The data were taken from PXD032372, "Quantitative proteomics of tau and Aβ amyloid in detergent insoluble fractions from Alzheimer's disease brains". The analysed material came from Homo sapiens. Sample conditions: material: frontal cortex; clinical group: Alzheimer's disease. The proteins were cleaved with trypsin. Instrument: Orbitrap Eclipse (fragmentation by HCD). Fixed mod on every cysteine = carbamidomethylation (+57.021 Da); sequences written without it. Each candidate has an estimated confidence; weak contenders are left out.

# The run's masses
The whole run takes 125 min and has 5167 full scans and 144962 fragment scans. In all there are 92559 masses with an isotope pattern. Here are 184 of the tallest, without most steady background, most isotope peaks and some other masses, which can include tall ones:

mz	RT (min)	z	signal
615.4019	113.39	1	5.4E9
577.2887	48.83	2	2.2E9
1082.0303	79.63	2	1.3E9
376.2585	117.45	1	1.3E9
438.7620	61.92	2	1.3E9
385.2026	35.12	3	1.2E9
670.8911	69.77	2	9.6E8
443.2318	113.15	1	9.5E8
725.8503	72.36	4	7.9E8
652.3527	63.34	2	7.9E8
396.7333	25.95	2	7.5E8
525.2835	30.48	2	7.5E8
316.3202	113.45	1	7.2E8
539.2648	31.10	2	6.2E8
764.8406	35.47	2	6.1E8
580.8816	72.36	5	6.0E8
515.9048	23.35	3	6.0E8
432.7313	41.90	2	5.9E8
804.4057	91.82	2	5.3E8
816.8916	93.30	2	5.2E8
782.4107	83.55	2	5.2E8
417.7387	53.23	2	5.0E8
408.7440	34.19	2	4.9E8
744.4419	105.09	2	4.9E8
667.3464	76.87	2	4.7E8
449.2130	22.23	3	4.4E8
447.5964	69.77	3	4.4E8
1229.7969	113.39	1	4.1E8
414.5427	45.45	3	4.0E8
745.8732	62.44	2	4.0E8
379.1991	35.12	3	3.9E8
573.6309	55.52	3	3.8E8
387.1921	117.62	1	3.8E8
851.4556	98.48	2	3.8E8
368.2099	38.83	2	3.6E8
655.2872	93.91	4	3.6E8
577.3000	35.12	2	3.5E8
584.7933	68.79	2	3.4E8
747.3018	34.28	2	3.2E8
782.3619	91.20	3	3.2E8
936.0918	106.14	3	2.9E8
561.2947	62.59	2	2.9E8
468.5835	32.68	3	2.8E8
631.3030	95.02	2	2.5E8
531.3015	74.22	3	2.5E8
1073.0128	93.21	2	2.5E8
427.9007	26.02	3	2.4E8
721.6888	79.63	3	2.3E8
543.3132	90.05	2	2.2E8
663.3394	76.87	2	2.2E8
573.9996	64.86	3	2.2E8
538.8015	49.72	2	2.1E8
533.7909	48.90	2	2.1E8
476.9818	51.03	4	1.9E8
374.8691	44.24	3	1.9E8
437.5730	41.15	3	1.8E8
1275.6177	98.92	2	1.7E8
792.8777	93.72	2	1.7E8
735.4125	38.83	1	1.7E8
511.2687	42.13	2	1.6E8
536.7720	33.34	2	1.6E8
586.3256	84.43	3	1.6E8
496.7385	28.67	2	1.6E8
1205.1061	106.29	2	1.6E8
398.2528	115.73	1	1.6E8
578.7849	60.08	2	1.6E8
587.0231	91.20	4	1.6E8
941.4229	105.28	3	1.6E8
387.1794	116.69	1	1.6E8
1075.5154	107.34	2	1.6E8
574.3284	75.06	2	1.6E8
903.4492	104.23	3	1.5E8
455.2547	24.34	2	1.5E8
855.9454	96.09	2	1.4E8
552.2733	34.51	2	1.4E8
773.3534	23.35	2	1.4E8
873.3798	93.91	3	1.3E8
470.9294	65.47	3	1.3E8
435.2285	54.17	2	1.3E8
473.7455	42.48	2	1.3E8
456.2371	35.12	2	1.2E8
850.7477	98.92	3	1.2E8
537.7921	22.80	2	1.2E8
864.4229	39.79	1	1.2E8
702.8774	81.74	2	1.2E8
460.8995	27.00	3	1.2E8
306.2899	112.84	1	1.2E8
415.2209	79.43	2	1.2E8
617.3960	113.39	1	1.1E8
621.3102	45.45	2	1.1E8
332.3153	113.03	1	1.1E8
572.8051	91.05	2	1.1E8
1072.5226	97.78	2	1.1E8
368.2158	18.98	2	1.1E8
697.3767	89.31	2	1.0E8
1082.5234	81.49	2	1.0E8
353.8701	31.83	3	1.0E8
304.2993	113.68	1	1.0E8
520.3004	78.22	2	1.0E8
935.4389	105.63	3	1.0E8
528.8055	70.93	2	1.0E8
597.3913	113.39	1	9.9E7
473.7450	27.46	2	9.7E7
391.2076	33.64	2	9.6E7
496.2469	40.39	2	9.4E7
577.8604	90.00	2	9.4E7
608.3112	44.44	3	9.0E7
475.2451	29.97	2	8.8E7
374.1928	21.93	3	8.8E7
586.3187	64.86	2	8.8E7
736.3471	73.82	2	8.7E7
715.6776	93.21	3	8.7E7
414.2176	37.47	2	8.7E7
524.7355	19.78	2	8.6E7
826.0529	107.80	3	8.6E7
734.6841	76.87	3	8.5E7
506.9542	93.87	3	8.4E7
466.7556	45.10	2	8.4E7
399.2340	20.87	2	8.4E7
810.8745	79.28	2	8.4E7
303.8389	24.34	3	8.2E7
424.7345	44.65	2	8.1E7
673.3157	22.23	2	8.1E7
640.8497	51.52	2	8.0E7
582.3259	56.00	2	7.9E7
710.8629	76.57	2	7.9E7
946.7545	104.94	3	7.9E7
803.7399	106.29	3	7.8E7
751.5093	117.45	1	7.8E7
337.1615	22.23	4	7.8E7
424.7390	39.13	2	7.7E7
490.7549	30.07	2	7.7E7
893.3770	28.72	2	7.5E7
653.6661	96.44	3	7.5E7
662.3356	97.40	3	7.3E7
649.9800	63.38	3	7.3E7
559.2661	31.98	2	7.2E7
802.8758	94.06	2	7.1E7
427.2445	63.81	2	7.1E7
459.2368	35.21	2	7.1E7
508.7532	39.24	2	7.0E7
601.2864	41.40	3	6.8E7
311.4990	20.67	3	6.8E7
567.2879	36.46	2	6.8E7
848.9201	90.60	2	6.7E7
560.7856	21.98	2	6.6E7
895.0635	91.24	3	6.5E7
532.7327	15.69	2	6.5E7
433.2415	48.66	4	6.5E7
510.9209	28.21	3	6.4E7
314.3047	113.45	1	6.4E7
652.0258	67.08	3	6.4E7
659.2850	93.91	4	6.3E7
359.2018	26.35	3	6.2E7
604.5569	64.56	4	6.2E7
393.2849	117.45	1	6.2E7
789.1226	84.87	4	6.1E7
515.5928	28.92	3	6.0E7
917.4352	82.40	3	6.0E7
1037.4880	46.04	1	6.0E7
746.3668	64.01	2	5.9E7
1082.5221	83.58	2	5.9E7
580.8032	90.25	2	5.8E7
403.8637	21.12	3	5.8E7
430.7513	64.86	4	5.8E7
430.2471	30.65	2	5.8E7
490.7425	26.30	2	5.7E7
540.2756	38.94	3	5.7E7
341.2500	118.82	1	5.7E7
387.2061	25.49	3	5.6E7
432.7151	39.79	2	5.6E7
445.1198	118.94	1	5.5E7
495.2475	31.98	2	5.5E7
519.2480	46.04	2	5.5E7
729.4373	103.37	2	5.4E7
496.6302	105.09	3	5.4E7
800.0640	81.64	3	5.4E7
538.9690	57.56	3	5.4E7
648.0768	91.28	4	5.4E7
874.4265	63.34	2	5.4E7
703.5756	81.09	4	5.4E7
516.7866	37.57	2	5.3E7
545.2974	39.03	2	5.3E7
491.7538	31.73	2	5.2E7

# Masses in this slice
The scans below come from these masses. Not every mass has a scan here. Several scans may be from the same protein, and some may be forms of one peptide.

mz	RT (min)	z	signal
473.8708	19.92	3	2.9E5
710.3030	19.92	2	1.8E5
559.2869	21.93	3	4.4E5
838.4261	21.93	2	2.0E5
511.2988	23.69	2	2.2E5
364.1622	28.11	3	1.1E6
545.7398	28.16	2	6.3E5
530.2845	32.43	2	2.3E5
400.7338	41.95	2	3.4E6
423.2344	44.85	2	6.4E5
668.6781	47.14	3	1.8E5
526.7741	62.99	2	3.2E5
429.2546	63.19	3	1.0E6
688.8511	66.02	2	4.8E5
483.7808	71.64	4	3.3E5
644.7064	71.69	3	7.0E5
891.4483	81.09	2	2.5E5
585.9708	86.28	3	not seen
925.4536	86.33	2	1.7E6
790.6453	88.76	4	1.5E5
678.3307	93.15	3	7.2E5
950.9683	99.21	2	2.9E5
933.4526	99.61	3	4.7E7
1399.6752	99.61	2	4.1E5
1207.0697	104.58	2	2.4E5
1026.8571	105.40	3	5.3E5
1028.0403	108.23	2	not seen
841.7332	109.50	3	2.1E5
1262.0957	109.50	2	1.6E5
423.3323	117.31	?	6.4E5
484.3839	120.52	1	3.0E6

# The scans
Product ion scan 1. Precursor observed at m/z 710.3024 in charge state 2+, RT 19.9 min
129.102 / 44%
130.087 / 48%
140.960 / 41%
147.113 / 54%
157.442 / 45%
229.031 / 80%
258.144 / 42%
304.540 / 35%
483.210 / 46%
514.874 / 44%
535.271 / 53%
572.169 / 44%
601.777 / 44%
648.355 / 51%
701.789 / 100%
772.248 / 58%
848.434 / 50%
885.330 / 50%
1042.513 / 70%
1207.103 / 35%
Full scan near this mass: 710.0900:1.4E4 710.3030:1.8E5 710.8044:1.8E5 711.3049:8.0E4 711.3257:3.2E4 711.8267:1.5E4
Putative IDs:
- CGCGHEALTGTEK (0.99)
Peak labels:
129.102 / 44% = y1-H2O+
130.087 / 48% = y1-NH3+
140.960 / 41% = unassigned
147.113 / 54% = y1+
157.442 / 45% = unassigned
229.031 / 80% = unassigned
258.144 / 42% = y2-H2O+
304.540 / 35% = unassigned
483.210 / 46% = unassigned
514.874 / 44% = unassigned
535.271 / 53% = y5+
572.169 / 44% = b5+
601.777 / 44% = y11++
648.355 / 51% = y6+
701.789 / 100% = p-NH3++
772.248 / 58% = b7+
848.434 / 50% = y8+
885.330 / 50% = b8+
1042.513 / 70% = y10+
1207.103 / 35% = unassigned

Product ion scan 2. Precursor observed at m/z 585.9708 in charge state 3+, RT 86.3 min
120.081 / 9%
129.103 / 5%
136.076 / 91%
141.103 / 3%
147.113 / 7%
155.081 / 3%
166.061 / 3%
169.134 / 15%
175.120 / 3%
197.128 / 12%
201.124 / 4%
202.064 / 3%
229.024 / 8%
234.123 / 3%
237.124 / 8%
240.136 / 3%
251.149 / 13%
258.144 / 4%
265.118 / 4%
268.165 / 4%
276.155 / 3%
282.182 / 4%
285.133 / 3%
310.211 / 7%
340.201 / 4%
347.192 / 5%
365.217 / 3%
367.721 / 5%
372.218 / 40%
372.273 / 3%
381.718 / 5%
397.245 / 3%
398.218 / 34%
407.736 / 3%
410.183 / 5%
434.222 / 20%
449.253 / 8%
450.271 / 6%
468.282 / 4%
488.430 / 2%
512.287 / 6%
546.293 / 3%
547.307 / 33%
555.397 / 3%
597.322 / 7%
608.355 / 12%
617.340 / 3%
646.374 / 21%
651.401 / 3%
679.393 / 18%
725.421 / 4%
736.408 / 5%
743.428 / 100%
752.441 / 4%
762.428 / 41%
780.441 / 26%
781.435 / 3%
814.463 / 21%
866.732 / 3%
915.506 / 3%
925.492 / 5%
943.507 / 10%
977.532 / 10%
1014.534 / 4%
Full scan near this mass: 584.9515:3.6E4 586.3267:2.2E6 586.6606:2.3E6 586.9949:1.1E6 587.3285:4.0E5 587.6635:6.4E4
Putative IDs: no peptide assigned
Seems to contain ions of: IHFPLATYAPVISAEK (3+), giving y1+ 147.113, b2+ 251.149, y2+ 276.155, y3+ 347.192, b3+ 398.218, y4+ 434.222, y5+ 547.307, b5+ 608.355, y6+ 646.374, b6+ 679.393, y7+ 743.428, b7+ 780.441, y8+ 814.463, b8+ 943.507, y9+ 977.532, b9+ 1014.534

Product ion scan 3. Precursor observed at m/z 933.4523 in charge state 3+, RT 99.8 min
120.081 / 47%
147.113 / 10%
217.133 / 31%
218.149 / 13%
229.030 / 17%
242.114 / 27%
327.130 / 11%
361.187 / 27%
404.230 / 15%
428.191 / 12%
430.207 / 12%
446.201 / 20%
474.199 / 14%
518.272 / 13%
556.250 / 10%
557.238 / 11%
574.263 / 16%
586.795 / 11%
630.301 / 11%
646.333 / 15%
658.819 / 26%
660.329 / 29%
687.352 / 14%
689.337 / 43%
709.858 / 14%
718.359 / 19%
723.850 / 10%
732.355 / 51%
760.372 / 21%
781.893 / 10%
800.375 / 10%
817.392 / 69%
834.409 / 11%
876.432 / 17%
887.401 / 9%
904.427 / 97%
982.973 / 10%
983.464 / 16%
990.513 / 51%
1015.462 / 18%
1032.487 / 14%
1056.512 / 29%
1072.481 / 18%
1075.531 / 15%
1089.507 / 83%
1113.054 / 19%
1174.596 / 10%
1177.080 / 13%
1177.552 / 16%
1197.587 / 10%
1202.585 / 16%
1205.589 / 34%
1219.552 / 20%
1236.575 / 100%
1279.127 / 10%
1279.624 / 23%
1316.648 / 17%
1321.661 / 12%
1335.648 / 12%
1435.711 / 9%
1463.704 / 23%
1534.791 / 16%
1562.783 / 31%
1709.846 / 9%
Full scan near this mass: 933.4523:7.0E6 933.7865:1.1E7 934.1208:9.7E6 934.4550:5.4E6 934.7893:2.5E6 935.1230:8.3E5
Putative IDs:
- SGPFGQIFRPDNFVFGQSGAGNNWAK (0.99)
Peak labels:
120.081 / 47% = immonium F
147.113 / 10% = y1+
217.133 / 31% = unassigned
218.149 / 13% = y2+
229.030 / 17% = unassigned
242.114 / 27% = b3+
327.130 / 11% = internal-PDN
361.187 / 27% = internal-NFV
404.230 / 15% = y3+
428.191 / 12% = b5-H2O+
430.207 / 12% = internal-PFGQ
446.201 / 20% = b5+
474.199 / 14% = internal-PDNF
518.272 / 13% = y4+
556.250 / 10% = b6-H2O+
557.238 / 11% = b6-NH3+
574.263 / 16% = b6+
586.795 / 11% = unassigned
630.301 / 11% = unassigned
646.333 / 15% = unassigned
658.819 / 26% = b12++
660.329 / 29% = unassigned
687.352 / 14% = b7+
689.337 / 43% = y6+
709.858 / 14% = unassigned
718.359 / 19% = unassigned
723.850 / 10% = b13-NH3++
732.355 / 51% = b13++
760.372 / 21% = y7+
781.893 / 10% = b14++
800.375 / 10% = y8-NH3+
817.392 / 69% = y8+
834.409 / 11% = b8+
876.432 / 17% = unassigned
887.401 / 9% = y9-NH3+
904.427 / 97% = y9+
982.973 / 10% = y18++
983.464 / 16% = unassigned
990.513 / 51% = b9+
1015.462 / 18% = y10-NH3+
1032.487 / 14% = y10+
1056.512 / 29% = y19++
1072.481 / 18% = y11-NH3+
1075.531 / 15% = unassigned
1089.507 / 83% = y11+
1113.054 / 19% = y20++
1174.596 / 10% = a11+
1177.080 / 13% = y21++
1177.552 / 16% = unassigned
1197.587 / 10% = unassigned
1202.585 / 16% = b11+
1205.589 / 34% = y22++
1219.552 / 20% = y12-NH3+
1236.575 / 100% = y12+
1279.127 / 10% = y23++
1279.624 / 23% = y23++ M+1
1316.648 / 17% = b12+
1321.661 / 12% = unassigned
1335.648 / 12% = y13+
1435.711 / 9% = a13+
1463.704 / 23% = b13+
1534.791 / 16% = a14+
1562.783 / 31% = b14+
1709.846 / 9% = b15+

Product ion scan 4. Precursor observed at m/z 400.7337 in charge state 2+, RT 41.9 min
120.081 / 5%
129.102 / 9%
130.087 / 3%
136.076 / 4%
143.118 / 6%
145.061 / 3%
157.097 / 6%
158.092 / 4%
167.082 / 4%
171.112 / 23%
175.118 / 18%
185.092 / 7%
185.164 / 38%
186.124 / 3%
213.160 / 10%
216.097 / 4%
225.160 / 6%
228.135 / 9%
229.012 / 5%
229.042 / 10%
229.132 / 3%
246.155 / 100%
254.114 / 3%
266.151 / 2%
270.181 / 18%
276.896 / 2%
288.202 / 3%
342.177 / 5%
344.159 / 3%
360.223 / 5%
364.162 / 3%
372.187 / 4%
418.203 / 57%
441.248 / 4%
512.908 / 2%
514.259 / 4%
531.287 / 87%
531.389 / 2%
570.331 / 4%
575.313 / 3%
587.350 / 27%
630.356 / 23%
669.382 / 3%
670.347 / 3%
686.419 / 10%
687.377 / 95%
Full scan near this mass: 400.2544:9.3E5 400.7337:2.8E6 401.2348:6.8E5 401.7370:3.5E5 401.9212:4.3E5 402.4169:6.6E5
Putative IDs:
- LGVLGDAR (0.99)
Peak labels:
120.081 / 5% = unassigned
129.102 / 9% = internal-GV-CO
130.087 / 3% = unassigned
136.076 / 4% = unassigned
143.118 / 6% = a2+
145.061 / 3% = unassigned
157.097 / 6% = internal-GV
158.092 / 4% = y1-NH3+
167.082 / 4% = unassigned
171.112 / 23% = b2+
175.118 / 18% = y1+
185.092 / 7% = unassigned
185.164 / 38% = internal-VL-CO
186.124 / 3% = unassigned
213.160 / 10% = internal-VL
216.097 / 4% = unassigned
225.160 / 6% = unassigned
228.135 / 9% = unassigned
229.012 / 5% = unassigned
229.042 / 10% = unassigned
229.132 / 3% = y2-NH3+
246.155 / 100% = y2+
254.114 / 3% = unassigned
266.151 / 2% = y5++
270.181 / 18% = b3+
276.896 / 2% = unassigned
288.202 / 3% = unassigned
342.177 / 5% = unassigned
344.159 / 3% = y3-NH3+
360.223 / 5% = unassigned
364.162 / 3% = unassigned
372.187 / 4% = unassigned
418.203 / 57% = y4+
441.248 / 4% = unassigned
512.908 / 2% = unassigned
514.259 / 4% = y5-NH3+
531.287 / 87% = y5+
531.389 / 2% = unassigned
570.331 / 4% = unassigned
575.313 / 3% = unassigned
587.350 / 27% = unassigned
630.356 / 23% = y6+
669.382 / 3% = unassigned
670.347 / 3% = y7-NH3+
686.419 / 10% = unassigned
687.377 / 95% = y7+

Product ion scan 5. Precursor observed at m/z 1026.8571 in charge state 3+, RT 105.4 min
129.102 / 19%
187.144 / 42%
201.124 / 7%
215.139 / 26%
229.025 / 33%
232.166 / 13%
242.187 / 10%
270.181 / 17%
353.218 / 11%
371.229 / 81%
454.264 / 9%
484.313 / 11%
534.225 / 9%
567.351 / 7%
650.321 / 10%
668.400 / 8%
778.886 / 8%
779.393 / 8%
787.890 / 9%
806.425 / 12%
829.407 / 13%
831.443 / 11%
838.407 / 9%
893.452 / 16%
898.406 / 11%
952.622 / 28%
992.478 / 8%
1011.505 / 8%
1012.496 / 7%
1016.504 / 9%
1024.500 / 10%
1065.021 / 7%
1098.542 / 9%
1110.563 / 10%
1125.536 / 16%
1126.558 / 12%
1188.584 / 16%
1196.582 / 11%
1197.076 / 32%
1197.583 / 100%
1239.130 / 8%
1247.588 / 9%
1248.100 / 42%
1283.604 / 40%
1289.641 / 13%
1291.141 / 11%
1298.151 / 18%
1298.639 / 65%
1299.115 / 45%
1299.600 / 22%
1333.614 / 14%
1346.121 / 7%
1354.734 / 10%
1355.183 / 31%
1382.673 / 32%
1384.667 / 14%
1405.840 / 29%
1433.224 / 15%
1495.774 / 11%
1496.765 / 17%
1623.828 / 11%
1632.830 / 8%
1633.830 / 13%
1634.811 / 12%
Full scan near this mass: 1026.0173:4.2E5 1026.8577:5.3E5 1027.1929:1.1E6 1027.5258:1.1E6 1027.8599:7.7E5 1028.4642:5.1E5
Putative IDs:
- TLK(+27.99)LTTPTYGDLNHLVSATMSGVTTCLR (0.90)
Peak labels:
129.102 / 19% = unassigned
187.144 / 42% = a2+
201.124 / 7% = unassigned
215.139 / 26% = b2+
229.025 / 33% = unassigned
232.166 / 13% = unassigned
242.187 / 10% = unassigned
270.181 / 17% = unassigned
353.218 / 11% = b3-H2O+
371.229 / 81% = b3+
454.264 / 9% = unassigned
484.313 / 11% = b4+
534.225 / 9% = unassigned
567.351 / 7% = b5-H2O+
650.321 / 10% = y5+
668.400 / 8% = b6-H2O+
778.886 / 8% = unassigned
779.393 / 8% = unassigned
787.890 / 9% = unassigned
806.425 / 12% = y7+
829.407 / 13% = unassigned
831.443 / 11% = unassigned
838.407 / 9% = unassigned
893.452 / 16% = y8+
898.406 / 11% = unassigned
952.622 / 28% = unassigned
992.478 / 8% = unassigned
1011.505 / 8% = unassigned
1012.496 / 7% = unassigned
1016.504 / 9% = y19++
1024.500 / 10% = y9+
1065.021 / 7% = unassigned
1098.542 / 9% = unassigned
1110.563 / 10% = unassigned
1125.536 / 16% = y10+
1126.558 / 12% = unassigned
1188.584 / 16% = y22-NH3++
1196.582 / 11% = y11+
1197.076 / 32% = y22++
1197.583 / 100% = unassigned
1239.130 / 8% = unassigned
1247.588 / 9% = y23++
1248.100 / 42% = unassigned
1283.604 / 40% = y12+
1289.641 / 13% = y24-NH3++
1291.141 / 11% = unassigned
1298.151 / 18% = y24++
1298.639 / 65% = unassigned
1299.115 / 45% = unassigned
1299.600 / 22% = unassigned
1333.614 / 14% = unassigned
1346.121 / 7% = unassigned
1354.734 / 10% = unassigned
1355.183 / 31% = unassigned
1382.673 / 32% = y13+
1384.667 / 14% = unassigned
1405.840 / 29% = unassigned
1433.224 / 15% = unassigned
1495.774 / 11% = y14+
1496.765 / 17% = y14+ M+1
1623.828 / 11% = unassigned
1632.830 / 8% = y15+
1633.830 / 13% = y15+ M+1
1634.811 / 12% = unassigned

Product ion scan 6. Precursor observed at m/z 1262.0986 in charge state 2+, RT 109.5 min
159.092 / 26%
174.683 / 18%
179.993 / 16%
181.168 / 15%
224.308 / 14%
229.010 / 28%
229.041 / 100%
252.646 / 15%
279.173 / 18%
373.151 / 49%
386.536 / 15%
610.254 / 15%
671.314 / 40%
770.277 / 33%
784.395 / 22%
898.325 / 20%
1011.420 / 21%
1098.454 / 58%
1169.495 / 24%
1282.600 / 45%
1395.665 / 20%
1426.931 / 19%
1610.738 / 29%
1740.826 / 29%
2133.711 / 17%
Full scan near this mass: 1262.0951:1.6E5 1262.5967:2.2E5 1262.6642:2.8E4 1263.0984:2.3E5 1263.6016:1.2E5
Putative IDs:
- DAWVQAIESQILASLQCCESSK (0.99)
Peak labels:
159.092 / 26% = immonium W
174.683 / 18% = unassigned
179.993 / 16% = unassigned
181.168 / 15% = unassigned
224.308 / 14% = unassigned
229.010 / 28% = unassigned
229.041 / 100% = unassigned
252.646 / 15% = unassigned
279.173 / 18% = unassigned
373.151 / 49% = b3+
386.536 / 15% = unassigned
610.254 / 15% = y5+
671.314 / 40% = b6+
770.277 / 33% = y6+
784.395 / 22% = b7+
898.325 / 20% = y7+
1011.420 / 21% = y8+
1098.454 / 58% = y9+
1169.495 / 24% = y10+
1282.600 / 45% = y11+
1395.665 / 20% = y12+
1426.931 / 19% = unassigned
1610.738 / 29% = y14+
1740.826 / 29% = unassigned
2133.711 / 17% = unassigned

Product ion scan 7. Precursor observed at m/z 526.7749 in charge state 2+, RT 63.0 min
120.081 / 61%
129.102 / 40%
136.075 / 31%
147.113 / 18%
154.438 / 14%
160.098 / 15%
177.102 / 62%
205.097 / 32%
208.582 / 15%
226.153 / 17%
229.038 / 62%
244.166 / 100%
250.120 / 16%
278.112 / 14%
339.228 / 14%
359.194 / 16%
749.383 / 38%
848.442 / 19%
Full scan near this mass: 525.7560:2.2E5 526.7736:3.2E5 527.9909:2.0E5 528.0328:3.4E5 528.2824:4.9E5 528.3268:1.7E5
Putative IDs:
- GFVNYIDPK (0.99)
Peak labels:
120.081 / 61% = immonium F
129.102 / 40% = y1-H2O+
136.075 / 31% = immonium Y
147.113 / 18% = y1+
154.438 / 14% = unassigned
160.098 / 15% = unassigned
177.102 / 62% = a2+
205.097 / 32% = b2+
208.582 / 15% = unassigned
226.153 / 17% = y2-H2O+
229.038 / 62% = unassigned
244.166 / 100% = y2+
250.120 / 16% = internal-NY-CO
278.112 / 14% = internal-NY
339.228 / 14% = unassigned
359.194 / 16% = y3+
749.383 / 38% = y6+
848.442 / 19% = unassigned

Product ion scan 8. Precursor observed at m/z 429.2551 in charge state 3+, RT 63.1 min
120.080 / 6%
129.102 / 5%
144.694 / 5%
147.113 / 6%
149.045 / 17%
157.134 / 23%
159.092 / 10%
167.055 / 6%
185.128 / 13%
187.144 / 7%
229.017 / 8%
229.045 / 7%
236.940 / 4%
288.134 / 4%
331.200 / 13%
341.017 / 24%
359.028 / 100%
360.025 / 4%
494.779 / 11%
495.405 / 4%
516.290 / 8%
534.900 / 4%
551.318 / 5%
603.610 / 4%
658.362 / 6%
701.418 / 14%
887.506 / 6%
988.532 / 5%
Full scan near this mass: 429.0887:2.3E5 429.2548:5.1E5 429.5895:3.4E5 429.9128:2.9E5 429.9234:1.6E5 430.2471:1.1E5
Putative IDs:
- LALTWEKLPSK (0.99)
Peak labels:
120.080 / 6% = unassigned
129.102 / 5% = y1-H2O+
144.694 / 5% = unassigned
147.113 / 6% = y1+
149.045 / 17% = unassigned
157.134 / 23% = a2+
159.092 / 10% = immonium W
167.055 / 6% = unassigned
185.128 / 13% = b2+
187.144 / 7% = unassigned
229.017 / 8% = unassigned
229.045 / 7% = unassigned
236.940 / 4% = unassigned
288.134 / 4% = unassigned
331.200 / 13% = y3+
341.017 / 24% = unassigned
359.028 / 100% = unassigned
360.025 / 4% = unassigned
494.779 / 11% = y8++
495.405 / 4% = unassigned
516.290 / 8% = unassigned
534.900 / 4% = unassigned
551.318 / 5% = y9++
603.610 / 4% = unassigned
658.362 / 6% = unassigned
701.418 / 14% = y6+
887.506 / 6% = y7+
988.532 / 5% = y8+

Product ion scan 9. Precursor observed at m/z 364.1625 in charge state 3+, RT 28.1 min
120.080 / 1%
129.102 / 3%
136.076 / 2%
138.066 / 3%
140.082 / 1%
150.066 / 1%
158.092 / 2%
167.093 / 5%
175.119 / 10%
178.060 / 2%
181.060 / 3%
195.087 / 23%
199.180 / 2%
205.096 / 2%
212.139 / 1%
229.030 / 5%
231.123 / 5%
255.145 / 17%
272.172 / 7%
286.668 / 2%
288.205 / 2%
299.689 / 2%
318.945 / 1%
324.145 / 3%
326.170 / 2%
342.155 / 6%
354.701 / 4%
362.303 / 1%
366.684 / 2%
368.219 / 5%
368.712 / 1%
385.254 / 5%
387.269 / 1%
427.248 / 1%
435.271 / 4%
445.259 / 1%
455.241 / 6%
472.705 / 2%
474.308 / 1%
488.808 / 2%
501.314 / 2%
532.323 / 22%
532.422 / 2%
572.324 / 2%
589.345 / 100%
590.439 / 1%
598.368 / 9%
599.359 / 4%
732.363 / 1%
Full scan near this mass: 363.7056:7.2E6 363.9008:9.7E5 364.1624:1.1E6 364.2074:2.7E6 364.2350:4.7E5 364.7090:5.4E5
Putative IDs:
- EDNCHFLR (0.90)
Peak labels:
120.080 / 1% = immonium F
129.102 / 3% = unassigned
136.076 / 2% = unassigned
138.066 / 3% = unassigned
140.082 / 1% = unassigned
150.066 / 1% = unassigned
158.092 / 2% = y1-NH3+
167.093 / 5% = unassigned
175.119 / 10% = y1+
178.060 / 2% = unassigned
181.060 / 3% = unassigned
195.087 / 23% = unassigned
199.180 / 2% = unassigned
205.096 / 2% = unassigned
212.139 / 1% = unassigned
229.030 / 5% = unassigned
231.123 / 5% = unassigned
255.145 / 17% = unassigned
272.172 / 7% = unassigned
286.668 / 2% = y4++
288.205 / 2% = y2+
299.689 / 2% = unassigned
318.945 / 1% = unassigned
324.145 / 3% = unassigned
326.170 / 2% = unassigned
342.155 / 6% = unassigned
354.701 / 4% = unassigned
362.303 / 1% = unassigned
366.684 / 2% = y5++
368.219 / 5% = unassigned
368.712 / 1% = unassigned
385.254 / 5% = unassigned
387.269 / 1% = unassigned
427.248 / 1% = unassigned
435.271 / 4% = y3+
445.259 / 1% = unassigned
455.241 / 6% = unassigned
472.705 / 2% = y7-NH3++
474.308 / 1% = unassigned
488.808 / 2% = unassigned
501.314 / 2% = unassigned
532.323 / 22% = unassigned
532.422 / 2% = unassigned
572.324 / 2% = y4+
589.345 / 100% = unassigned
590.439 / 1% = unassigned
598.368 / 9% = unassigned
599.359 / 4% = unassigned
732.363 / 1% = y5+

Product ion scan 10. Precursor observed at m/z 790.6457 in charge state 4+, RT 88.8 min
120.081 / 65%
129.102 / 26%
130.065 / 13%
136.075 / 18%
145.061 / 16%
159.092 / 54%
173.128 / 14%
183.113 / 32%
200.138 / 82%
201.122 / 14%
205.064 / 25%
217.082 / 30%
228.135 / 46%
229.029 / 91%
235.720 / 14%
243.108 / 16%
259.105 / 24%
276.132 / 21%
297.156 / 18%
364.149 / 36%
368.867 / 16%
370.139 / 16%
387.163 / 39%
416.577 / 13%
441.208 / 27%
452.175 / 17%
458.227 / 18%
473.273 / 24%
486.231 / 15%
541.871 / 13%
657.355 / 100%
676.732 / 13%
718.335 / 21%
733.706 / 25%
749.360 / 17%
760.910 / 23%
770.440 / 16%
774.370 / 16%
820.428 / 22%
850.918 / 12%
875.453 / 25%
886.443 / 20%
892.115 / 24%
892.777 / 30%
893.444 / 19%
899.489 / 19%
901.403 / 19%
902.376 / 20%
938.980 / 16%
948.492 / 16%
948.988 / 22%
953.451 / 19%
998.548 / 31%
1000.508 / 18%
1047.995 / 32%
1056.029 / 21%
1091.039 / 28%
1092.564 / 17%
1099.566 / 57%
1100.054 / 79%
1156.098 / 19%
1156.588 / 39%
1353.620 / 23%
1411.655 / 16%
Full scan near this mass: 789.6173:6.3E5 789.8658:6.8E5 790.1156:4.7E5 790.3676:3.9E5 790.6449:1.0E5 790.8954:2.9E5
Putative IDs:
- SGNQVSEFISNTFLDKQHEVEIPSPTQK (0.99)
Peak labels:
120.081 / 65% = immonium F
129.102 / 26% = y1-H2O+
130.065 / 13% = unassigned
136.075 / 18% = unassigned
145.061 / 16% = b2+
159.092 / 54% = unassigned
173.128 / 14% = unassigned
183.113 / 32% = unassigned
200.138 / 82% = unassigned
201.122 / 14% = unassigned
205.064 / 25% = unassigned
217.082 / 30% = unassigned
228.135 / 46% = y4-H2O++
229.029 / 91% = unassigned
235.720 / 14% = unassigned
243.108 / 16% = unassigned
259.105 / 24% = b3+
276.132 / 21% = unassigned
297.156 / 18% = unassigned
364.149 / 36% = internal-SEF
368.867 / 16% = unassigned
370.139 / 16% = b4-NH3+
387.163 / 39% = b4+
416.577 / 13% = unassigned
441.208 / 27% = unassigned
452.175 / 17% = unassigned
458.227 / 18% = unassigned
473.273 / 24% = y4+
486.231 / 15% = b5+
541.871 / 13% = unassigned
657.355 / 100% = y6+
676.732 / 13% = unassigned
718.335 / 21% = unassigned
733.706 / 25% = unassigned
749.360 / 17% = unassigned
760.910 / 23% = y13++
770.440 / 16% = y7+
774.370 / 16% = unassigned
820.428 / 22% = unassigned
850.918 / 12% = unassigned
875.453 / 25% = unassigned
886.443 / 20% = unassigned
892.115 / 24% = y23+++
892.777 / 30% = unassigned
893.444 / 19% = unassigned
899.489 / 19% = y8+
901.403 / 19% = unassigned
902.376 / 20% = unassigned
938.980 / 16% = unassigned
948.492 / 16% = y16++
948.988 / 22% = y16++ M+1
953.451 / 19% = unassigned
998.548 / 31% = y9+
1000.508 / 18% = unassigned
1047.995 / 32% = unassigned
1056.029 / 21% = y18++
1091.039 / 28% = y19-NH3++
1092.564 / 17% = unassigned
1099.566 / 57% = y19++
1100.054 / 79% = unassigned
1156.098 / 19% = y20++
1156.588 / 39% = unassigned
1353.620 / 23% = unassigned
1411.655 / 16% = b13+

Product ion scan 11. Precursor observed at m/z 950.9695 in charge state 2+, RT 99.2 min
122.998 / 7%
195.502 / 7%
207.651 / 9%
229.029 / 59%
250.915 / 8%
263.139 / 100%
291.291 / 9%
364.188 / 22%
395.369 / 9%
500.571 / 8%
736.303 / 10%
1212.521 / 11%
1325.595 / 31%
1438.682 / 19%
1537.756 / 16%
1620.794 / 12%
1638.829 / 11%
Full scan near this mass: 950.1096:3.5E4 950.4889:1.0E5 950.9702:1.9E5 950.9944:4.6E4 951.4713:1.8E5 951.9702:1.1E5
Putative IDs:
- NSSIASDIHGDDLIVTPF (0.90)
Peak labels:
122.998 / 7% = unassigned
195.502 / 7% = unassigned
207.651 / 9% = unassigned
229.029 / 59% = unassigned
250.915 / 8% = unassigned
263.139 / 100% = y2+
291.291 / 9% = unassigned
364.188 / 22% = y3+
395.369 / 9% = unassigned
500.571 / 8% = unassigned
736.303 / 10% = unassigned
1212.521 / 11% = b12+
1325.595 / 31% = b13+
1438.682 / 19% = b14+
1537.756 / 16% = b15+
1620.794 / 12% = b16-H2O+
1638.829 / 11% = b16+

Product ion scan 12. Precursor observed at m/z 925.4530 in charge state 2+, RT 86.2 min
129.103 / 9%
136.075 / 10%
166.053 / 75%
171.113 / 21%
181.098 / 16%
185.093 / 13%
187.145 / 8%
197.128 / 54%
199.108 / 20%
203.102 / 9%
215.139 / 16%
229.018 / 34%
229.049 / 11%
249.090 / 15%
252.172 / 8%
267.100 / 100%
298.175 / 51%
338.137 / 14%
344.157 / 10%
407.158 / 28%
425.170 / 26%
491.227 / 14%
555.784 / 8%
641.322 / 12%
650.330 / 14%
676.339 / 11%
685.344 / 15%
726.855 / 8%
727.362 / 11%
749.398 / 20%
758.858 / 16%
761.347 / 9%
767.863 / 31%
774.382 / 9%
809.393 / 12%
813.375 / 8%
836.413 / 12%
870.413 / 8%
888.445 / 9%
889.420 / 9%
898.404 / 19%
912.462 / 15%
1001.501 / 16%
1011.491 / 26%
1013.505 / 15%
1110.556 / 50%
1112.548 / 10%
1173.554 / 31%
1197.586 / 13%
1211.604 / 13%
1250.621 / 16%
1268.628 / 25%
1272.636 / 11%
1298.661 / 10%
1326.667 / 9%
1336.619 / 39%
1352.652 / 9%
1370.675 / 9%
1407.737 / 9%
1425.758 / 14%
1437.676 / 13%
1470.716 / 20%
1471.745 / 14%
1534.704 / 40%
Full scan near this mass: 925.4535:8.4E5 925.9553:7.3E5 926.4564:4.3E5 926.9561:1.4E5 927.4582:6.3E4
Putative IDs:
- LTTPTYGDLNHLVSATM(+15.99) (0.99)
Peak labels:
129.103 / 9% = unassigned
136.075 / 10% = immonium Y
166.053 / 75% = y1+
171.113 / 21% = internal-TP-CO
181.098 / 16% = internal-TP-H2O
185.093 / 13% = unassigned
187.145 / 8% = a2+
197.128 / 54% = b2-H2O+
199.108 / 20% = internal-TP
203.102 / 9% = y2-CH4SO+
215.139 / 16% = b2+
229.018 / 34% = unassigned
229.049 / 11% = unassigned
249.090 / 15% = y2-H2O+
252.172 / 8% = unassigned
267.100 / 100% = y2+
298.175 / 51% = b3-H2O+
338.137 / 14% = y3+
344.157 / 10% = unassigned
407.158 / 28% = y4-H2O+
425.170 / 26% = y4+
491.227 / 14% = unassigned
555.784 / 8% = unassigned
641.322 / 12% = unassigned
650.330 / 14% = unassigned
676.339 / 11% = unassigned
685.344 / 15% = unassigned
726.855 / 8% = unassigned
727.362 / 11% = unassigned
749.398 / 20% = unassigned
758.858 / 16% = y14-H2O++
761.347 / 9% = unassigned
767.863 / 31% = y14++
774.382 / 9% = y7+
809.393 / 12% = unassigned
813.375 / 8% = unassigned
836.413 / 12% = unassigned
870.413 / 8% = y8-H2O+
888.445 / 9% = unassigned
889.420 / 9% = unassigned
898.404 / 19% = unassigned
912.462 / 15% = unassigned
1001.501 / 16% = y9+
1011.491 / 26% = unassigned
1013.505 / 15% = unassigned
1110.556 / 50% = unassigned
1112.548 / 10% = unassigned
1173.554 / 31% = y11+
1197.586 / 13% = unassigned
1211.604 / 13% = unassigned
1250.621 / 16% = unassigned
1268.628 / 25% = unassigned
1272.636 / 11% = unassigned
1298.661 / 10% = unassigned
1326.667 / 9% = b12+
1336.619 / 39% = y12+
1352.652 / 9% = unassigned
1370.675 / 9% = unassigned
1407.737 / 9% = b13-H2O+
1425.758 / 14% = unassigned
1437.676 / 13% = y13+
1470.716 / 20% = y14-CH4SO+
1471.745 / 14% = unassigned
1534.704 / 40% = y14+

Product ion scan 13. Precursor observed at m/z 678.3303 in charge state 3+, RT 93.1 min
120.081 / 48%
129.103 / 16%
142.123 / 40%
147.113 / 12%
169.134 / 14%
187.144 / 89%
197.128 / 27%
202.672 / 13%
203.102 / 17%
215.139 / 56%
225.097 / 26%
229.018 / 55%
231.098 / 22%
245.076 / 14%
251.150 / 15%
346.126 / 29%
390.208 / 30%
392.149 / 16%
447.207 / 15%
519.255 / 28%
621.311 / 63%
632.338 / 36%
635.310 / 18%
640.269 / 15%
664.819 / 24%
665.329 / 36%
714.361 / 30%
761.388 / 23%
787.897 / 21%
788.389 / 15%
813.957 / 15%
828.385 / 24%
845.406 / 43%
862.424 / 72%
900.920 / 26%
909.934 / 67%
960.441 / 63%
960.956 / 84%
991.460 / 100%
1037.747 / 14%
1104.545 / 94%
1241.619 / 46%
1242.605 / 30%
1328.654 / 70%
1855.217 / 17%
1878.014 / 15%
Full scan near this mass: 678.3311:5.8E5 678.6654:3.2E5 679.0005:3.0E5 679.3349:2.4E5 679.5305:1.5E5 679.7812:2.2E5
Putative IDs:
- LTEDFVSHLETELEQSR (0.99)
Peak labels:
120.081 / 48% = immonium F
129.103 / 16% = unassigned
142.123 / 40% = unassigned
147.113 / 12% = unassigned
169.134 / 14% = unassigned
187.144 / 89% = a2+
197.128 / 27% = b2-H2O+
202.672 / 13% = unassigned
203.102 / 17% = internal-TE-CO
215.139 / 56% = b2+
225.097 / 26% = internal-SH
229.018 / 55% = unassigned
231.098 / 22% = internal-TE
245.076 / 14% = internal-ED
251.150 / 15% = internal-HL
346.126 / 29% = internal-TED
390.208 / 30% = y3+
392.149 / 16% = internal-EDF
447.207 / 15% = unassigned
519.255 / 28% = y4+
621.311 / 63% = y10++
632.338 / 36% = y5+
635.310 / 18% = unassigned
640.269 / 15% = unassigned
664.819 / 24% = y11++
665.329 / 36% = unassigned
714.361 / 30% = y12++
761.388 / 23% = y6+
787.897 / 21% = y13++
788.389 / 15% = unassigned
813.957 / 15% = unassigned
828.385 / 24% = unassigned
845.406 / 43% = y14++
862.424 / 72% = y7+
900.920 / 26% = y15-H2O++
909.934 / 67% = y15++
960.441 / 63% = y16++
960.956 / 84% = unassigned
991.460 / 100% = y8+
1037.747 / 14% = unassigned
1104.545 / 94% = y9+
1241.619 / 46% = y10+
1242.605 / 30% = unassigned
1328.654 / 70% = y11+
1855.217 / 17% = unassigned
1878.014 / 15% = unassigned

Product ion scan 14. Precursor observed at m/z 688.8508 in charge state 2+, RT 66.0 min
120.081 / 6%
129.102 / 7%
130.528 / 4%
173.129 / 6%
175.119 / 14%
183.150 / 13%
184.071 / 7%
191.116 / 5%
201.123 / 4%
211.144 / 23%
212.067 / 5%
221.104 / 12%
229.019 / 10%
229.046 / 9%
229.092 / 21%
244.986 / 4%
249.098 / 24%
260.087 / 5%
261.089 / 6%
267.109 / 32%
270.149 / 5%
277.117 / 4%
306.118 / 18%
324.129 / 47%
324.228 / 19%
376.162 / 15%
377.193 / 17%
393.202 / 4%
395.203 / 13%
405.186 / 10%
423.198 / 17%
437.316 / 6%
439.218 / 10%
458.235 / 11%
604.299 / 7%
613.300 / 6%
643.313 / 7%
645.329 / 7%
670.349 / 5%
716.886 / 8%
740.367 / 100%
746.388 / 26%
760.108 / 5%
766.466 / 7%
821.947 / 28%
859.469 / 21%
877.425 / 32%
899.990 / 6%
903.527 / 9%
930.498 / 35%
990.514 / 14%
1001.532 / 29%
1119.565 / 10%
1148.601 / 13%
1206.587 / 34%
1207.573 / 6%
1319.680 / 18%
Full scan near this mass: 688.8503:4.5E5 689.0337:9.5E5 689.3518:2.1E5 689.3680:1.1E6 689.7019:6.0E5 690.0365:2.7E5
Putative IDs:
- NNFAALTNLQDR (0.99)
Peak labels:
120.081 / 6% = immonium F
129.102 / 7% = unassigned
130.528 / 4% = unassigned
173.129 / 6% = unassigned
175.119 / 14% = y1+
183.150 / 13% = unassigned
184.071 / 7% = unassigned
191.116 / 5% = unassigned
201.123 / 4% = unassigned
211.144 / 23% = unassigned
212.067 / 5% = b2-NH3+
221.104 / 12% = unassigned
229.019 / 10% = unassigned
229.046 / 9% = unassigned
229.092 / 21% = b2+
244.986 / 4% = unassigned
249.098 / 24% = unassigned
260.087 / 5% = unassigned
261.089 / 6% = unassigned
267.109 / 32% = unassigned
270.149 / 5% = unassigned
277.117 / 4% = unassigned
306.118 / 18% = unassigned
324.129 / 47% = unassigned
324.228 / 19% = unassigned
376.162 / 15% = b3+
377.193 / 17% = unassigned
393.202 / 4% = unassigned
395.203 / 13% = unassigned
405.186 / 10% = unassigned
423.198 / 17% = unassigned
437.316 / 6% = unassigned
439.218 / 10% = unassigned
458.235 / 11% = unassigned
604.299 / 7% = unassigned
613.300 / 6% = b6-H2O+
643.313 / 7% = unassigned
645.329 / 7% = y5+
670.349 / 5% = unassigned
716.886 / 8% = unassigned
740.367 / 100% = unassigned
746.388 / 26% = y6+
760.108 / 5% = unassigned
766.466 / 7% = unassigned
821.947 / 28% = unassigned
859.469 / 21% = y7+
877.425 / 32% = unassigned
899.990 / 6% = unassigned
903.527 / 9% = unassigned
930.498 / 35% = y8+
990.514 / 14% = unassigned
1001.532 / 29% = y9+
1119.565 / 10% = unassigned
1148.601 / 13% = y10+
1206.587 / 34% = unassigned
1207.573 / 6% = unassigned
1319.680 / 18% = unassigned
Apparently also in the isolation window: EHGVPILISEIHPGQPADR (3+), giving b2+ 267.109, b3+ 324.129, b4+ 423.198, y4+ 458.235, y6+ 643.313, y7+ 740.367, y8+ 877.425, y9+ 990.514, y11+ 1206.587

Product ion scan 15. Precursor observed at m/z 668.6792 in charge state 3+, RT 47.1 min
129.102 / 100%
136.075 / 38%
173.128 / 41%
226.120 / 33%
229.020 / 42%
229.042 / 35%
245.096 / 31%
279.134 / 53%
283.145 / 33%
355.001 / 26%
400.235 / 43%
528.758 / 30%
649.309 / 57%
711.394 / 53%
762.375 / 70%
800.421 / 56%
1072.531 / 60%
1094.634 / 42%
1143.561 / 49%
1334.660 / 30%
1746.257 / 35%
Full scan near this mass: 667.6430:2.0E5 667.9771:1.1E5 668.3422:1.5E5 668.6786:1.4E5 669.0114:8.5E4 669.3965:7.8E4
Putative IDs:
- HSAQPQIVAGSQGETLPGAR (0.90)
Peak labels:
129.102 / 100% = unassigned
136.075 / 38% = unassigned
173.128 / 41% = unassigned
226.120 / 33% = unassigned
229.020 / 42% = unassigned
229.042 / 35% = unassigned
245.096 / 31% = unassigned
279.134 / 53% = unassigned
283.145 / 33% = unassigned
355.001 / 26% = unassigned
400.235 / 43% = y4+
528.758 / 30% = unassigned
649.309 / 57% = b6+
711.394 / 53% = unassigned
762.375 / 70% = b7+
800.421 / 56% = y8+
1072.531 / 60% = y11+
1094.634 / 42% = unassigned
1143.561 / 49% = y12+
1334.660 / 30% = unassigned
1746.257 / 35% = unassigned

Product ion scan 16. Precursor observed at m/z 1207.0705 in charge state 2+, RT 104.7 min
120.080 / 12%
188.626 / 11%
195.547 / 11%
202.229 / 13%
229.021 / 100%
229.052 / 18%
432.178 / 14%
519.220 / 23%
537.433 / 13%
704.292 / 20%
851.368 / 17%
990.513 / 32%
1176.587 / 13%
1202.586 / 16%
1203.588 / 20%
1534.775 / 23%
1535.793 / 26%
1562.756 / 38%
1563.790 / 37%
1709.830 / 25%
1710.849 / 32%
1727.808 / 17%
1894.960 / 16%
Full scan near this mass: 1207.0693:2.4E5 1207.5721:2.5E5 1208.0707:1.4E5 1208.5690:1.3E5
Compared with scan 3, this peptide measures about 385.21 Da lighter. Recurring here: scan 3's b9+, b11+, b14+ and b15+. Shifted by that mass: that scan's y8+ to 432.178 (y5+ here), y9+ to 519.220 (y6+ here), y11+ to 704.292 (y8+ here), y12+ to 851.368 (y9+ here).
Putative IDs:
- SGPFGQIFRPDNFVFGQSGAGNN (0.90)
Peak labels:
120.080 / 12% = immonium F
188.626 / 11% = unassigned
195.547 / 11% = unassigned
202.229 / 13% = unassigned
229.021 / 100% = unassigned
229.052 / 18% = unassigned
432.178 / 14% = y5+
519.220 / 23% = y6+
537.433 / 13% = unassigned
704.292 / 20% = y8+
851.368 / 17% = y9+
990.513 / 32% = b9+
1176.587 / 13% = unassigned
1202.586 / 16% = b11+
1203.588 / 20% = b11+ M+1
1534.775 / 23% = a14+
1535.793 / 26% = unassigned
1562.756 / 38% = b14+
1563.790 / 37% = unassigned
1709.830 / 25% = b15+
1710.849 / 32% = unassigned
1727.808 / 17% = unassigned
1894.960 / 16% = b17+

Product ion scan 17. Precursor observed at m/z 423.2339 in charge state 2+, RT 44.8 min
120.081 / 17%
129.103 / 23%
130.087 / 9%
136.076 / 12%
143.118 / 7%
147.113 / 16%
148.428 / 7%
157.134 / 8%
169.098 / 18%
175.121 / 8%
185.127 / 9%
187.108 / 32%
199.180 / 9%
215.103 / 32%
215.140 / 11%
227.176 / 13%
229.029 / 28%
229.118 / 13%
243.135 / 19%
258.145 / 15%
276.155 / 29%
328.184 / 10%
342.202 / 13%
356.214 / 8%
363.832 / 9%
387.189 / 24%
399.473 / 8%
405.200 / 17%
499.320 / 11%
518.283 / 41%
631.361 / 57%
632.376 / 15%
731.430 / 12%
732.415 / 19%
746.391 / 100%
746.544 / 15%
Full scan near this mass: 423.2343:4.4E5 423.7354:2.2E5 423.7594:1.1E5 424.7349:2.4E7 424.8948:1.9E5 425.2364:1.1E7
Putative IDs:
- VDLLEEK (0.99)
Peak labels:
120.081 / 17% = unassigned
129.103 / 23% = y1-H2O+
130.087 / 9% = y1-NH3+
136.076 / 12% = unassigned
143.118 / 7% = unassigned
147.113 / 16% = y1+
148.428 / 7% = unassigned
157.134 / 8% = unassigned
169.098 / 18% = unassigned
175.121 / 8% = unassigned
185.127 / 9% = unassigned
187.108 / 32% = a2+
199.180 / 9% = internal-LL-CO
215.103 / 32% = b2+
215.140 / 11% = internal-LE-CO
227.176 / 13% = internal-LL
229.029 / 28% = unassigned
229.118 / 13% = internal-DL
243.135 / 19% = internal-LE
258.145 / 15% = y2-H2O+
276.155 / 29% = y2+
328.184 / 10% = b3+
342.202 / 13% = internal-DLL
356.214 / 8% = unassigned
363.832 / 9% = unassigned
387.189 / 24% = y3-H2O+
399.473 / 8% = unassigned
405.200 / 17% = y3+
499.320 / 11% = unassigned
518.283 / 41% = y4+
631.361 / 57% = y5+
632.376 / 15% = unassigned
731.430 / 12% = unassigned
732.415 / 19% = unassigned
746.391 / 100% = y6+
746.544 / 15% = unassigned

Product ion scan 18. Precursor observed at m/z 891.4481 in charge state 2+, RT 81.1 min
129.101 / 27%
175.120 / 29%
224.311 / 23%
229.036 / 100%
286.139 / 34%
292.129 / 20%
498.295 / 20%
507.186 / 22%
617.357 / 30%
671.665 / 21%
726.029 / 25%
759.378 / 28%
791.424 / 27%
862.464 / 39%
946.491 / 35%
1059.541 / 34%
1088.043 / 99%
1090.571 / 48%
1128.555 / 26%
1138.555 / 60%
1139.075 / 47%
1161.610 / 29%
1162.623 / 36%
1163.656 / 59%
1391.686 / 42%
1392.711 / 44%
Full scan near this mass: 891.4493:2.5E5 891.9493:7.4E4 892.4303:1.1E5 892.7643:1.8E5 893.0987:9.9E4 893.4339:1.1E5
Putative IDs:
- FSGVTEADLADTSVTLR (0.90)
Peak labels:
129.101 / 27% = unassigned
175.120 / 29% = y1+
224.311 / 23% = unassigned
229.036 / 100% = unassigned
286.139 / 34% = unassigned
292.129 / 20% = b3+
498.295 / 20% = unassigned
507.186 / 22% = unassigned
617.357 / 30% = unassigned
671.665 / 21% = unassigned
726.029 / 25% = unassigned
759.378 / 28% = unassigned
791.424 / 27% = y7+
862.464 / 39% = y8+
946.491 / 35% = unassigned
1059.541 / 34% = unassigned
1088.043 / 99% = unassigned
1090.571 / 48% = y10+
1128.555 / 26% = unassigned
1138.555 / 60% = unassigned
1139.075 / 47% = unassigned
1161.610 / 29% = y11+
1162.623 / 36% = y11+ M+1
1163.656 / 59% = unassigned
1391.686 / 42% = unassigned
1392.711 / 44% = unassigned

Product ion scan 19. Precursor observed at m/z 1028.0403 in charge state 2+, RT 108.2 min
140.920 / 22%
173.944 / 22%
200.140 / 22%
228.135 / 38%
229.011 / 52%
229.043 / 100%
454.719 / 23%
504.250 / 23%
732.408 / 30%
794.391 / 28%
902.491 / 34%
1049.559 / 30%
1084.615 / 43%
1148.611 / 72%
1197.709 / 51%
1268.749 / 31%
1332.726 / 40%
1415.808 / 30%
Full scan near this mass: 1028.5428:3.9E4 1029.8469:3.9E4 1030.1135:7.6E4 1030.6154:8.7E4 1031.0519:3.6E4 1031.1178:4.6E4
Putative IDs:
- NLNSFFAIVM(+15.99)GLSNVAVSR (0.90)
Peak labels:
140.920 / 22% = unassigned
173.944 / 22% = unassigned
200.140 / 22% = a2+
228.135 / 38% = b2+
229.011 / 52% = unassigned
229.043 / 100% = unassigned
454.719 / 23% = unassigned
504.250 / 23% = unassigned
732.408 / 30% = y7+
794.391 / 28% = b7+
902.491 / 34% = y9+
1049.559 / 30% = y10+
1084.615 / 43% = y11-CH4SO+
1148.611 / 72% = y11+
1197.709 / 51% = y12-CH4SO+
1268.749 / 31% = unassigned
1332.726 / 40% = y13+
1415.808 / 30% = y14-CH4SO+

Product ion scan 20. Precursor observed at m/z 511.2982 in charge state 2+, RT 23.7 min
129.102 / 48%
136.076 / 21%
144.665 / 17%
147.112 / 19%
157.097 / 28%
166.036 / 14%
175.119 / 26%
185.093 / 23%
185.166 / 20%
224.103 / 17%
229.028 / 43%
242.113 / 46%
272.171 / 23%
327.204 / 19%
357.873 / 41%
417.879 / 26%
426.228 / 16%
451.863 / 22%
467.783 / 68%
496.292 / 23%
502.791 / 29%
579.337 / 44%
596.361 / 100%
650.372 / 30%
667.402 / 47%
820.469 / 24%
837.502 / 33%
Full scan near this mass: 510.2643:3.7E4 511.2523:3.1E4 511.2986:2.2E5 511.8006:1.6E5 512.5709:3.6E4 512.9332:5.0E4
Putative IDs:
- SPGLAPARPR (0.99)
Peak labels:
129.102 / 48% = unassigned
136.076 / 21% = unassigned
144.665 / 17% = unassigned
147.112 / 19% = unassigned
157.097 / 28% = a2+
166.036 / 14% = unassigned
175.119 / 26% = y1+
185.093 / 23% = b2+
185.166 / 20% = unassigned
224.103 / 17% = b3-H2O+
229.028 / 43% = unassigned
242.113 / 46% = b3+
272.171 / 23% = y2+
327.204 / 19% = unassigned
357.873 / 41% = unassigned
417.879 / 26% = unassigned
426.228 / 16% = b5+
451.863 / 22% = unassigned
467.783 / 68% = y9++
496.292 / 23% = unassigned
502.791 / 29% = p-NH3++
579.337 / 44% = y5-NH3+
596.361 / 100% = y5+
650.372 / 30% = y6-NH3+
667.402 / 47% = y6+
820.469 / 24% = y8-NH3+
837.502 / 33% = y8+

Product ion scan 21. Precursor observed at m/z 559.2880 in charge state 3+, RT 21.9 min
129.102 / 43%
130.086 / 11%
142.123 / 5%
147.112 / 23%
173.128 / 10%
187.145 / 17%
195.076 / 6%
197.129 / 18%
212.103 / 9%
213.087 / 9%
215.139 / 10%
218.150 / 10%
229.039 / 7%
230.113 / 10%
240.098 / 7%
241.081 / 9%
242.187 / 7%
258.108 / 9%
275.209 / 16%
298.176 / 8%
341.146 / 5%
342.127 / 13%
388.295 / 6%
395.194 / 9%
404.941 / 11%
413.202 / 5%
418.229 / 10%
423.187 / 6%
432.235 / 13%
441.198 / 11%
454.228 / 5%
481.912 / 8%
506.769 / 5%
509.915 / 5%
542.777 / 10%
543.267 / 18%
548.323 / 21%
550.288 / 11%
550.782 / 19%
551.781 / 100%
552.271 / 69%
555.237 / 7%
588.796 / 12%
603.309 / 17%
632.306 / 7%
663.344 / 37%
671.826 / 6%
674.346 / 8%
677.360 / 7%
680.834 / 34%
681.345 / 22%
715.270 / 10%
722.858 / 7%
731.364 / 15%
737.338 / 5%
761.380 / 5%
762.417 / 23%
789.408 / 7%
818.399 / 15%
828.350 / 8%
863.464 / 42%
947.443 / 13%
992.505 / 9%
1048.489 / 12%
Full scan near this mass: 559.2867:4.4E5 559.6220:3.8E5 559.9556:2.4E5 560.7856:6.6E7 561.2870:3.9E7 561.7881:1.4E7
Putative IDs:
- LTTPSKTEGSAGQAEAK (0.99)
Peak labels:
129.102 / 43% = y1-H2O+
130.086 / 11% = y1-NH3+
142.123 / 5% = unassigned
147.112 / 23% = y1+
173.128 / 10% = unassigned
187.145 / 17% = a2+
195.076 / 6% = unassigned
197.129 / 18% = b2-H2O+
212.103 / 9% = unassigned
213.087 / 9% = unassigned
215.139 / 10% = b2+
218.150 / 10% = y2+
229.039 / 7% = unassigned
230.113 / 10% = unassigned
240.098 / 7% = unassigned
241.081 / 9% = unassigned
242.187 / 7% = unassigned
258.108 / 9% = unassigned
275.209 / 16% = unassigned
298.176 / 8% = b3-H2O+
341.146 / 5% = unassigned
342.127 / 13% = unassigned
388.295 / 6% = unassigned
395.194 / 9% = unassigned
404.941 / 11% = unassigned
413.202 / 5% = unassigned
418.229 / 10% = y4+
423.187 / 6% = unassigned
432.235 / 13% = unassigned
441.198 / 11% = unassigned
454.228 / 5% = y14+++
481.912 / 8% = unassigned
506.769 / 5% = unassigned
509.915 / 5% = unassigned
542.777 / 10% = unassigned
543.267 / 18% = unassigned
548.323 / 21% = unassigned
550.288 / 11% = unassigned
550.782 / 19% = unassigned
551.781 / 100% = unassigned
552.271 / 69% = unassigned
555.237 / 7% = unassigned
588.796 / 12% = y12++
603.309 / 17% = y6+
632.306 / 7% = y13++
663.344 / 37% = unassigned
671.826 / 6% = y14-H2O++
674.346 / 8% = y7+
677.360 / 7% = unassigned
680.834 / 34% = y14++
681.345 / 22% = unassigned
715.270 / 10% = unassigned
722.858 / 7% = unassigned
731.364 / 15% = y15++
737.338 / 5% = unassigned
761.380 / 5% = y8+
762.417 / 23% = unassigned
789.408 / 7% = unassigned
818.399 / 15% = y9+
828.350 / 8% = unassigned
863.464 / 42% = unassigned
947.443 / 13% = y10+
992.505 / 9% = unassigned
1048.489 / 12% = y11+

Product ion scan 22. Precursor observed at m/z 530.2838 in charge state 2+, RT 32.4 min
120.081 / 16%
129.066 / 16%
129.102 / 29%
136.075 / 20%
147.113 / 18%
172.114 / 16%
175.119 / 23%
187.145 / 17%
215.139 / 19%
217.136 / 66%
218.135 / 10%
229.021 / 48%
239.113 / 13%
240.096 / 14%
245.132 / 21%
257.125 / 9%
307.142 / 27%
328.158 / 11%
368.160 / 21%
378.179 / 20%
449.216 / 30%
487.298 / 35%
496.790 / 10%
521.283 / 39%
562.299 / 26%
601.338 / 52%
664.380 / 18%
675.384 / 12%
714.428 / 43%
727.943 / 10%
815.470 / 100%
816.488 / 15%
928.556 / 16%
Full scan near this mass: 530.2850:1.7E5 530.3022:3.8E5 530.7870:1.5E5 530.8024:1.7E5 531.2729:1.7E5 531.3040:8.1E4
Putative IDs:
- QQQLLAACK (0.99)
Peak labels:
120.081 / 16% = unassigned
129.066 / 16% = unassigned
129.102 / 29% = y1-H2O+
136.075 / 20% = unassigned
147.113 / 18% = y1+
172.114 / 16% = unassigned
175.119 / 23% = unassigned
187.145 / 17% = unassigned
215.139 / 19% = unassigned
217.136 / 66% = unassigned
218.135 / 10% = unassigned
229.021 / 48% = unassigned
239.113 / 13% = b2-H2O+
240.096 / 14% = b2-NH3+
245.132 / 21% = unassigned
257.125 / 9% = b2+
307.142 / 27% = y2+
328.158 / 11% = unassigned
368.160 / 21% = b3-NH3+
378.179 / 20% = y3+
449.216 / 30% = y4+
487.298 / 35% = unassigned
496.790 / 10% = unassigned
521.283 / 39% = p-H2O++
562.299 / 26% = y5+
601.338 / 52% = unassigned
664.380 / 18% = b6-H2O+
675.384 / 12% = y6+
714.428 / 43% = unassigned
727.943 / 10% = unassigned
815.470 / 100% = unassigned
816.488 / 15% = unassigned
928.556 / 16% = unassigned
Apparently also in the isolation window: MLTINPSKR (2+), giving y1+ 175.119, b2+ 245.132, y4+ 487.298, y5+ 601.338, y6+ 714.428, y7+ 815.470, y8+ 928.556

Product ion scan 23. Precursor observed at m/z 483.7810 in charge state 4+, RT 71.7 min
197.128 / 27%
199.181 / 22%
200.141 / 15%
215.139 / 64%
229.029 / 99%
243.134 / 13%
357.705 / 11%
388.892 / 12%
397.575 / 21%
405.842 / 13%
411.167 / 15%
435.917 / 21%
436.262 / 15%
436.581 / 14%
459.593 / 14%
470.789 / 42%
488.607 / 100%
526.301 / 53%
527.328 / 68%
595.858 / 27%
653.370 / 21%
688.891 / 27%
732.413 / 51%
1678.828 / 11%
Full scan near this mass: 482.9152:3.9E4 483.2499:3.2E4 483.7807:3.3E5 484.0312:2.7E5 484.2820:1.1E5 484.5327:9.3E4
Putative IDs:
- EILLSADHIIIATGGRPR (0.99)
Peak labels:
197.128 / 27% = unassigned
199.181 / 22% = unassigned
200.141 / 15% = unassigned
215.139 / 64% = a2+
229.029 / 99% = unassigned
243.134 / 13% = b2+
357.705 / 11% = y7++
388.892 / 12% = unassigned
397.575 / 21% = y11+++
405.842 / 13% = unassigned
411.167 / 15% = unassigned
435.917 / 21% = y12+++
436.262 / 15% = unassigned
436.581 / 14% = unassigned
459.593 / 14% = y13+++
470.789 / 42% = y9++
488.607 / 100% = y14+++
526.301 / 53% = y15+++
527.328 / 68% = y10++
595.858 / 27% = y11++
653.370 / 21% = y12++
688.891 / 27% = y13++
732.413 / 51% = y14++
1678.828 / 11% = unassigned

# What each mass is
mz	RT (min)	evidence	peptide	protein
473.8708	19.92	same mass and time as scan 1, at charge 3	CGCGHEALTGTEK	PLP1
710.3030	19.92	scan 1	CGCGHEALTGTEK	PLP1
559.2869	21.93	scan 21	LTTPSKTEGSAGQAEAK	AGAP2
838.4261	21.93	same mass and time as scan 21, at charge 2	LTTPSKTEGSAGQAEAK	AGAP2
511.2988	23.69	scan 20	SPGLAPARPR	EGFL7
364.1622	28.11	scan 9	EDNCHFLR	RAPGEF4 (or a close relative)
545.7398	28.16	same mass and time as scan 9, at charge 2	EDNCHFLR	RAPGEF4 (or a close relative)
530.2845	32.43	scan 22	QQQLLAACK	AGAP2
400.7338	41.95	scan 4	LGVLGDAR	AGAP2
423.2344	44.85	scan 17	VDLLEEK	EGFL7
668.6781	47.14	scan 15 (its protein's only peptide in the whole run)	HSAQPQIVAGSQGETLPGAR	ARMCX4 (rests on one peptide)
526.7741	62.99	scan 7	GFVNYIDPK	ELAVL4 (or a close relative)
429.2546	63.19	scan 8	LALTWEKLPSK	RAPGEF4
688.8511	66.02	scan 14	NNFAALTNLQDR	PDE4D
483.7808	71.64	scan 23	EILLSADHIIIATGGRPR	TXNRD2
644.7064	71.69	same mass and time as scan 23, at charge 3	EILLSADHIIIATGGRPR	TXNRD2
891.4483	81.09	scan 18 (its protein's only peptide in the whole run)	FSGVTEADLADTSVTLR	REXO1 (rests on one peptide)
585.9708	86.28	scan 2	unlabelled	-
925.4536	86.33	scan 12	LTTPTYGDLNHLVSATM(+15.99)	TUBB4A (or a close relative)
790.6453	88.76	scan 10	SGNQVSEFISNTFLDKQHEVEIPSPTQK	PDE4D
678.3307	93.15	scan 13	LTEDFVSHLETELEQSR	EVI5L
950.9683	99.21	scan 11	NSSIASDIHGDDLIVTPF	PDE4D
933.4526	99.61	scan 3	SGPFGQIFRPDNFVFGQSGAGNNWAK	TUBB4A (or a close relative)
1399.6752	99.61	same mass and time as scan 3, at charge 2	SGPFGQIFRPDNFVFGQSGAGNNWAK	TUBB4A (or a close relative)
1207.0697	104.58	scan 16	SGPFGQIFRPDNFVFGQSGAGNN	TUBB4A (or a close relative)
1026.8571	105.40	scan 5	TLK(+27.99)LTTPTYGDLNHLVSATMSGVTTCLR	TUBB4A (or a close relative)
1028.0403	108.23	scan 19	NLNSFFAIVM(+15.99)GLSNVAVSR	RAPGEF4
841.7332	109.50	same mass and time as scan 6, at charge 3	DAWVQAIESQILASLQCCESSK	AGAP2
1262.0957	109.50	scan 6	DAWVQAIESQILASLQCCESSK	AGAP2
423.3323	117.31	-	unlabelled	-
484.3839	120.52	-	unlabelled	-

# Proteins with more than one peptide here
- Scans 3, 5, 12 and 16: 4 peptides of Tubulin beta-4A chain (TUBB4A, P04350). These scans cover residues 78-103 and 214-241 of its 444 residues. Each could also come from a close relative.
- Scans 4, 6, 21 and 22: 4 peptides of Arf-GAP with GTPase, ANK repeat and PH domain-containing protein 2 (AGAP2, Q99490). These scans cover residues 409-416, 572-580, 838-854 and 899-920 of its 1192 residues.
- Scans 8, 9 and 19: 3 peptides of Rap guanine nucleotide exchange factor 4 (RAPGEF4, Q8WZA2). These scans cover residues 440-447 and 859-888 of its 1011 residues. 1 of the peptides could also come from a close relative.
- Scans 10, 11 and 14: 3 peptides of 3',5'-cyclic-AMP phosphodiesterase 4D (PDE4D, Q08499). These scans cover residues 209-226, 238-249 and 325-352 of its 809 residues.
- Scans 17 and 20: 2 peptides of Epidermal growth factor-like protein 7 (EGFL7, Q9UHF1). These scans cover residues 76-85 and 207-213 of its 273 residues.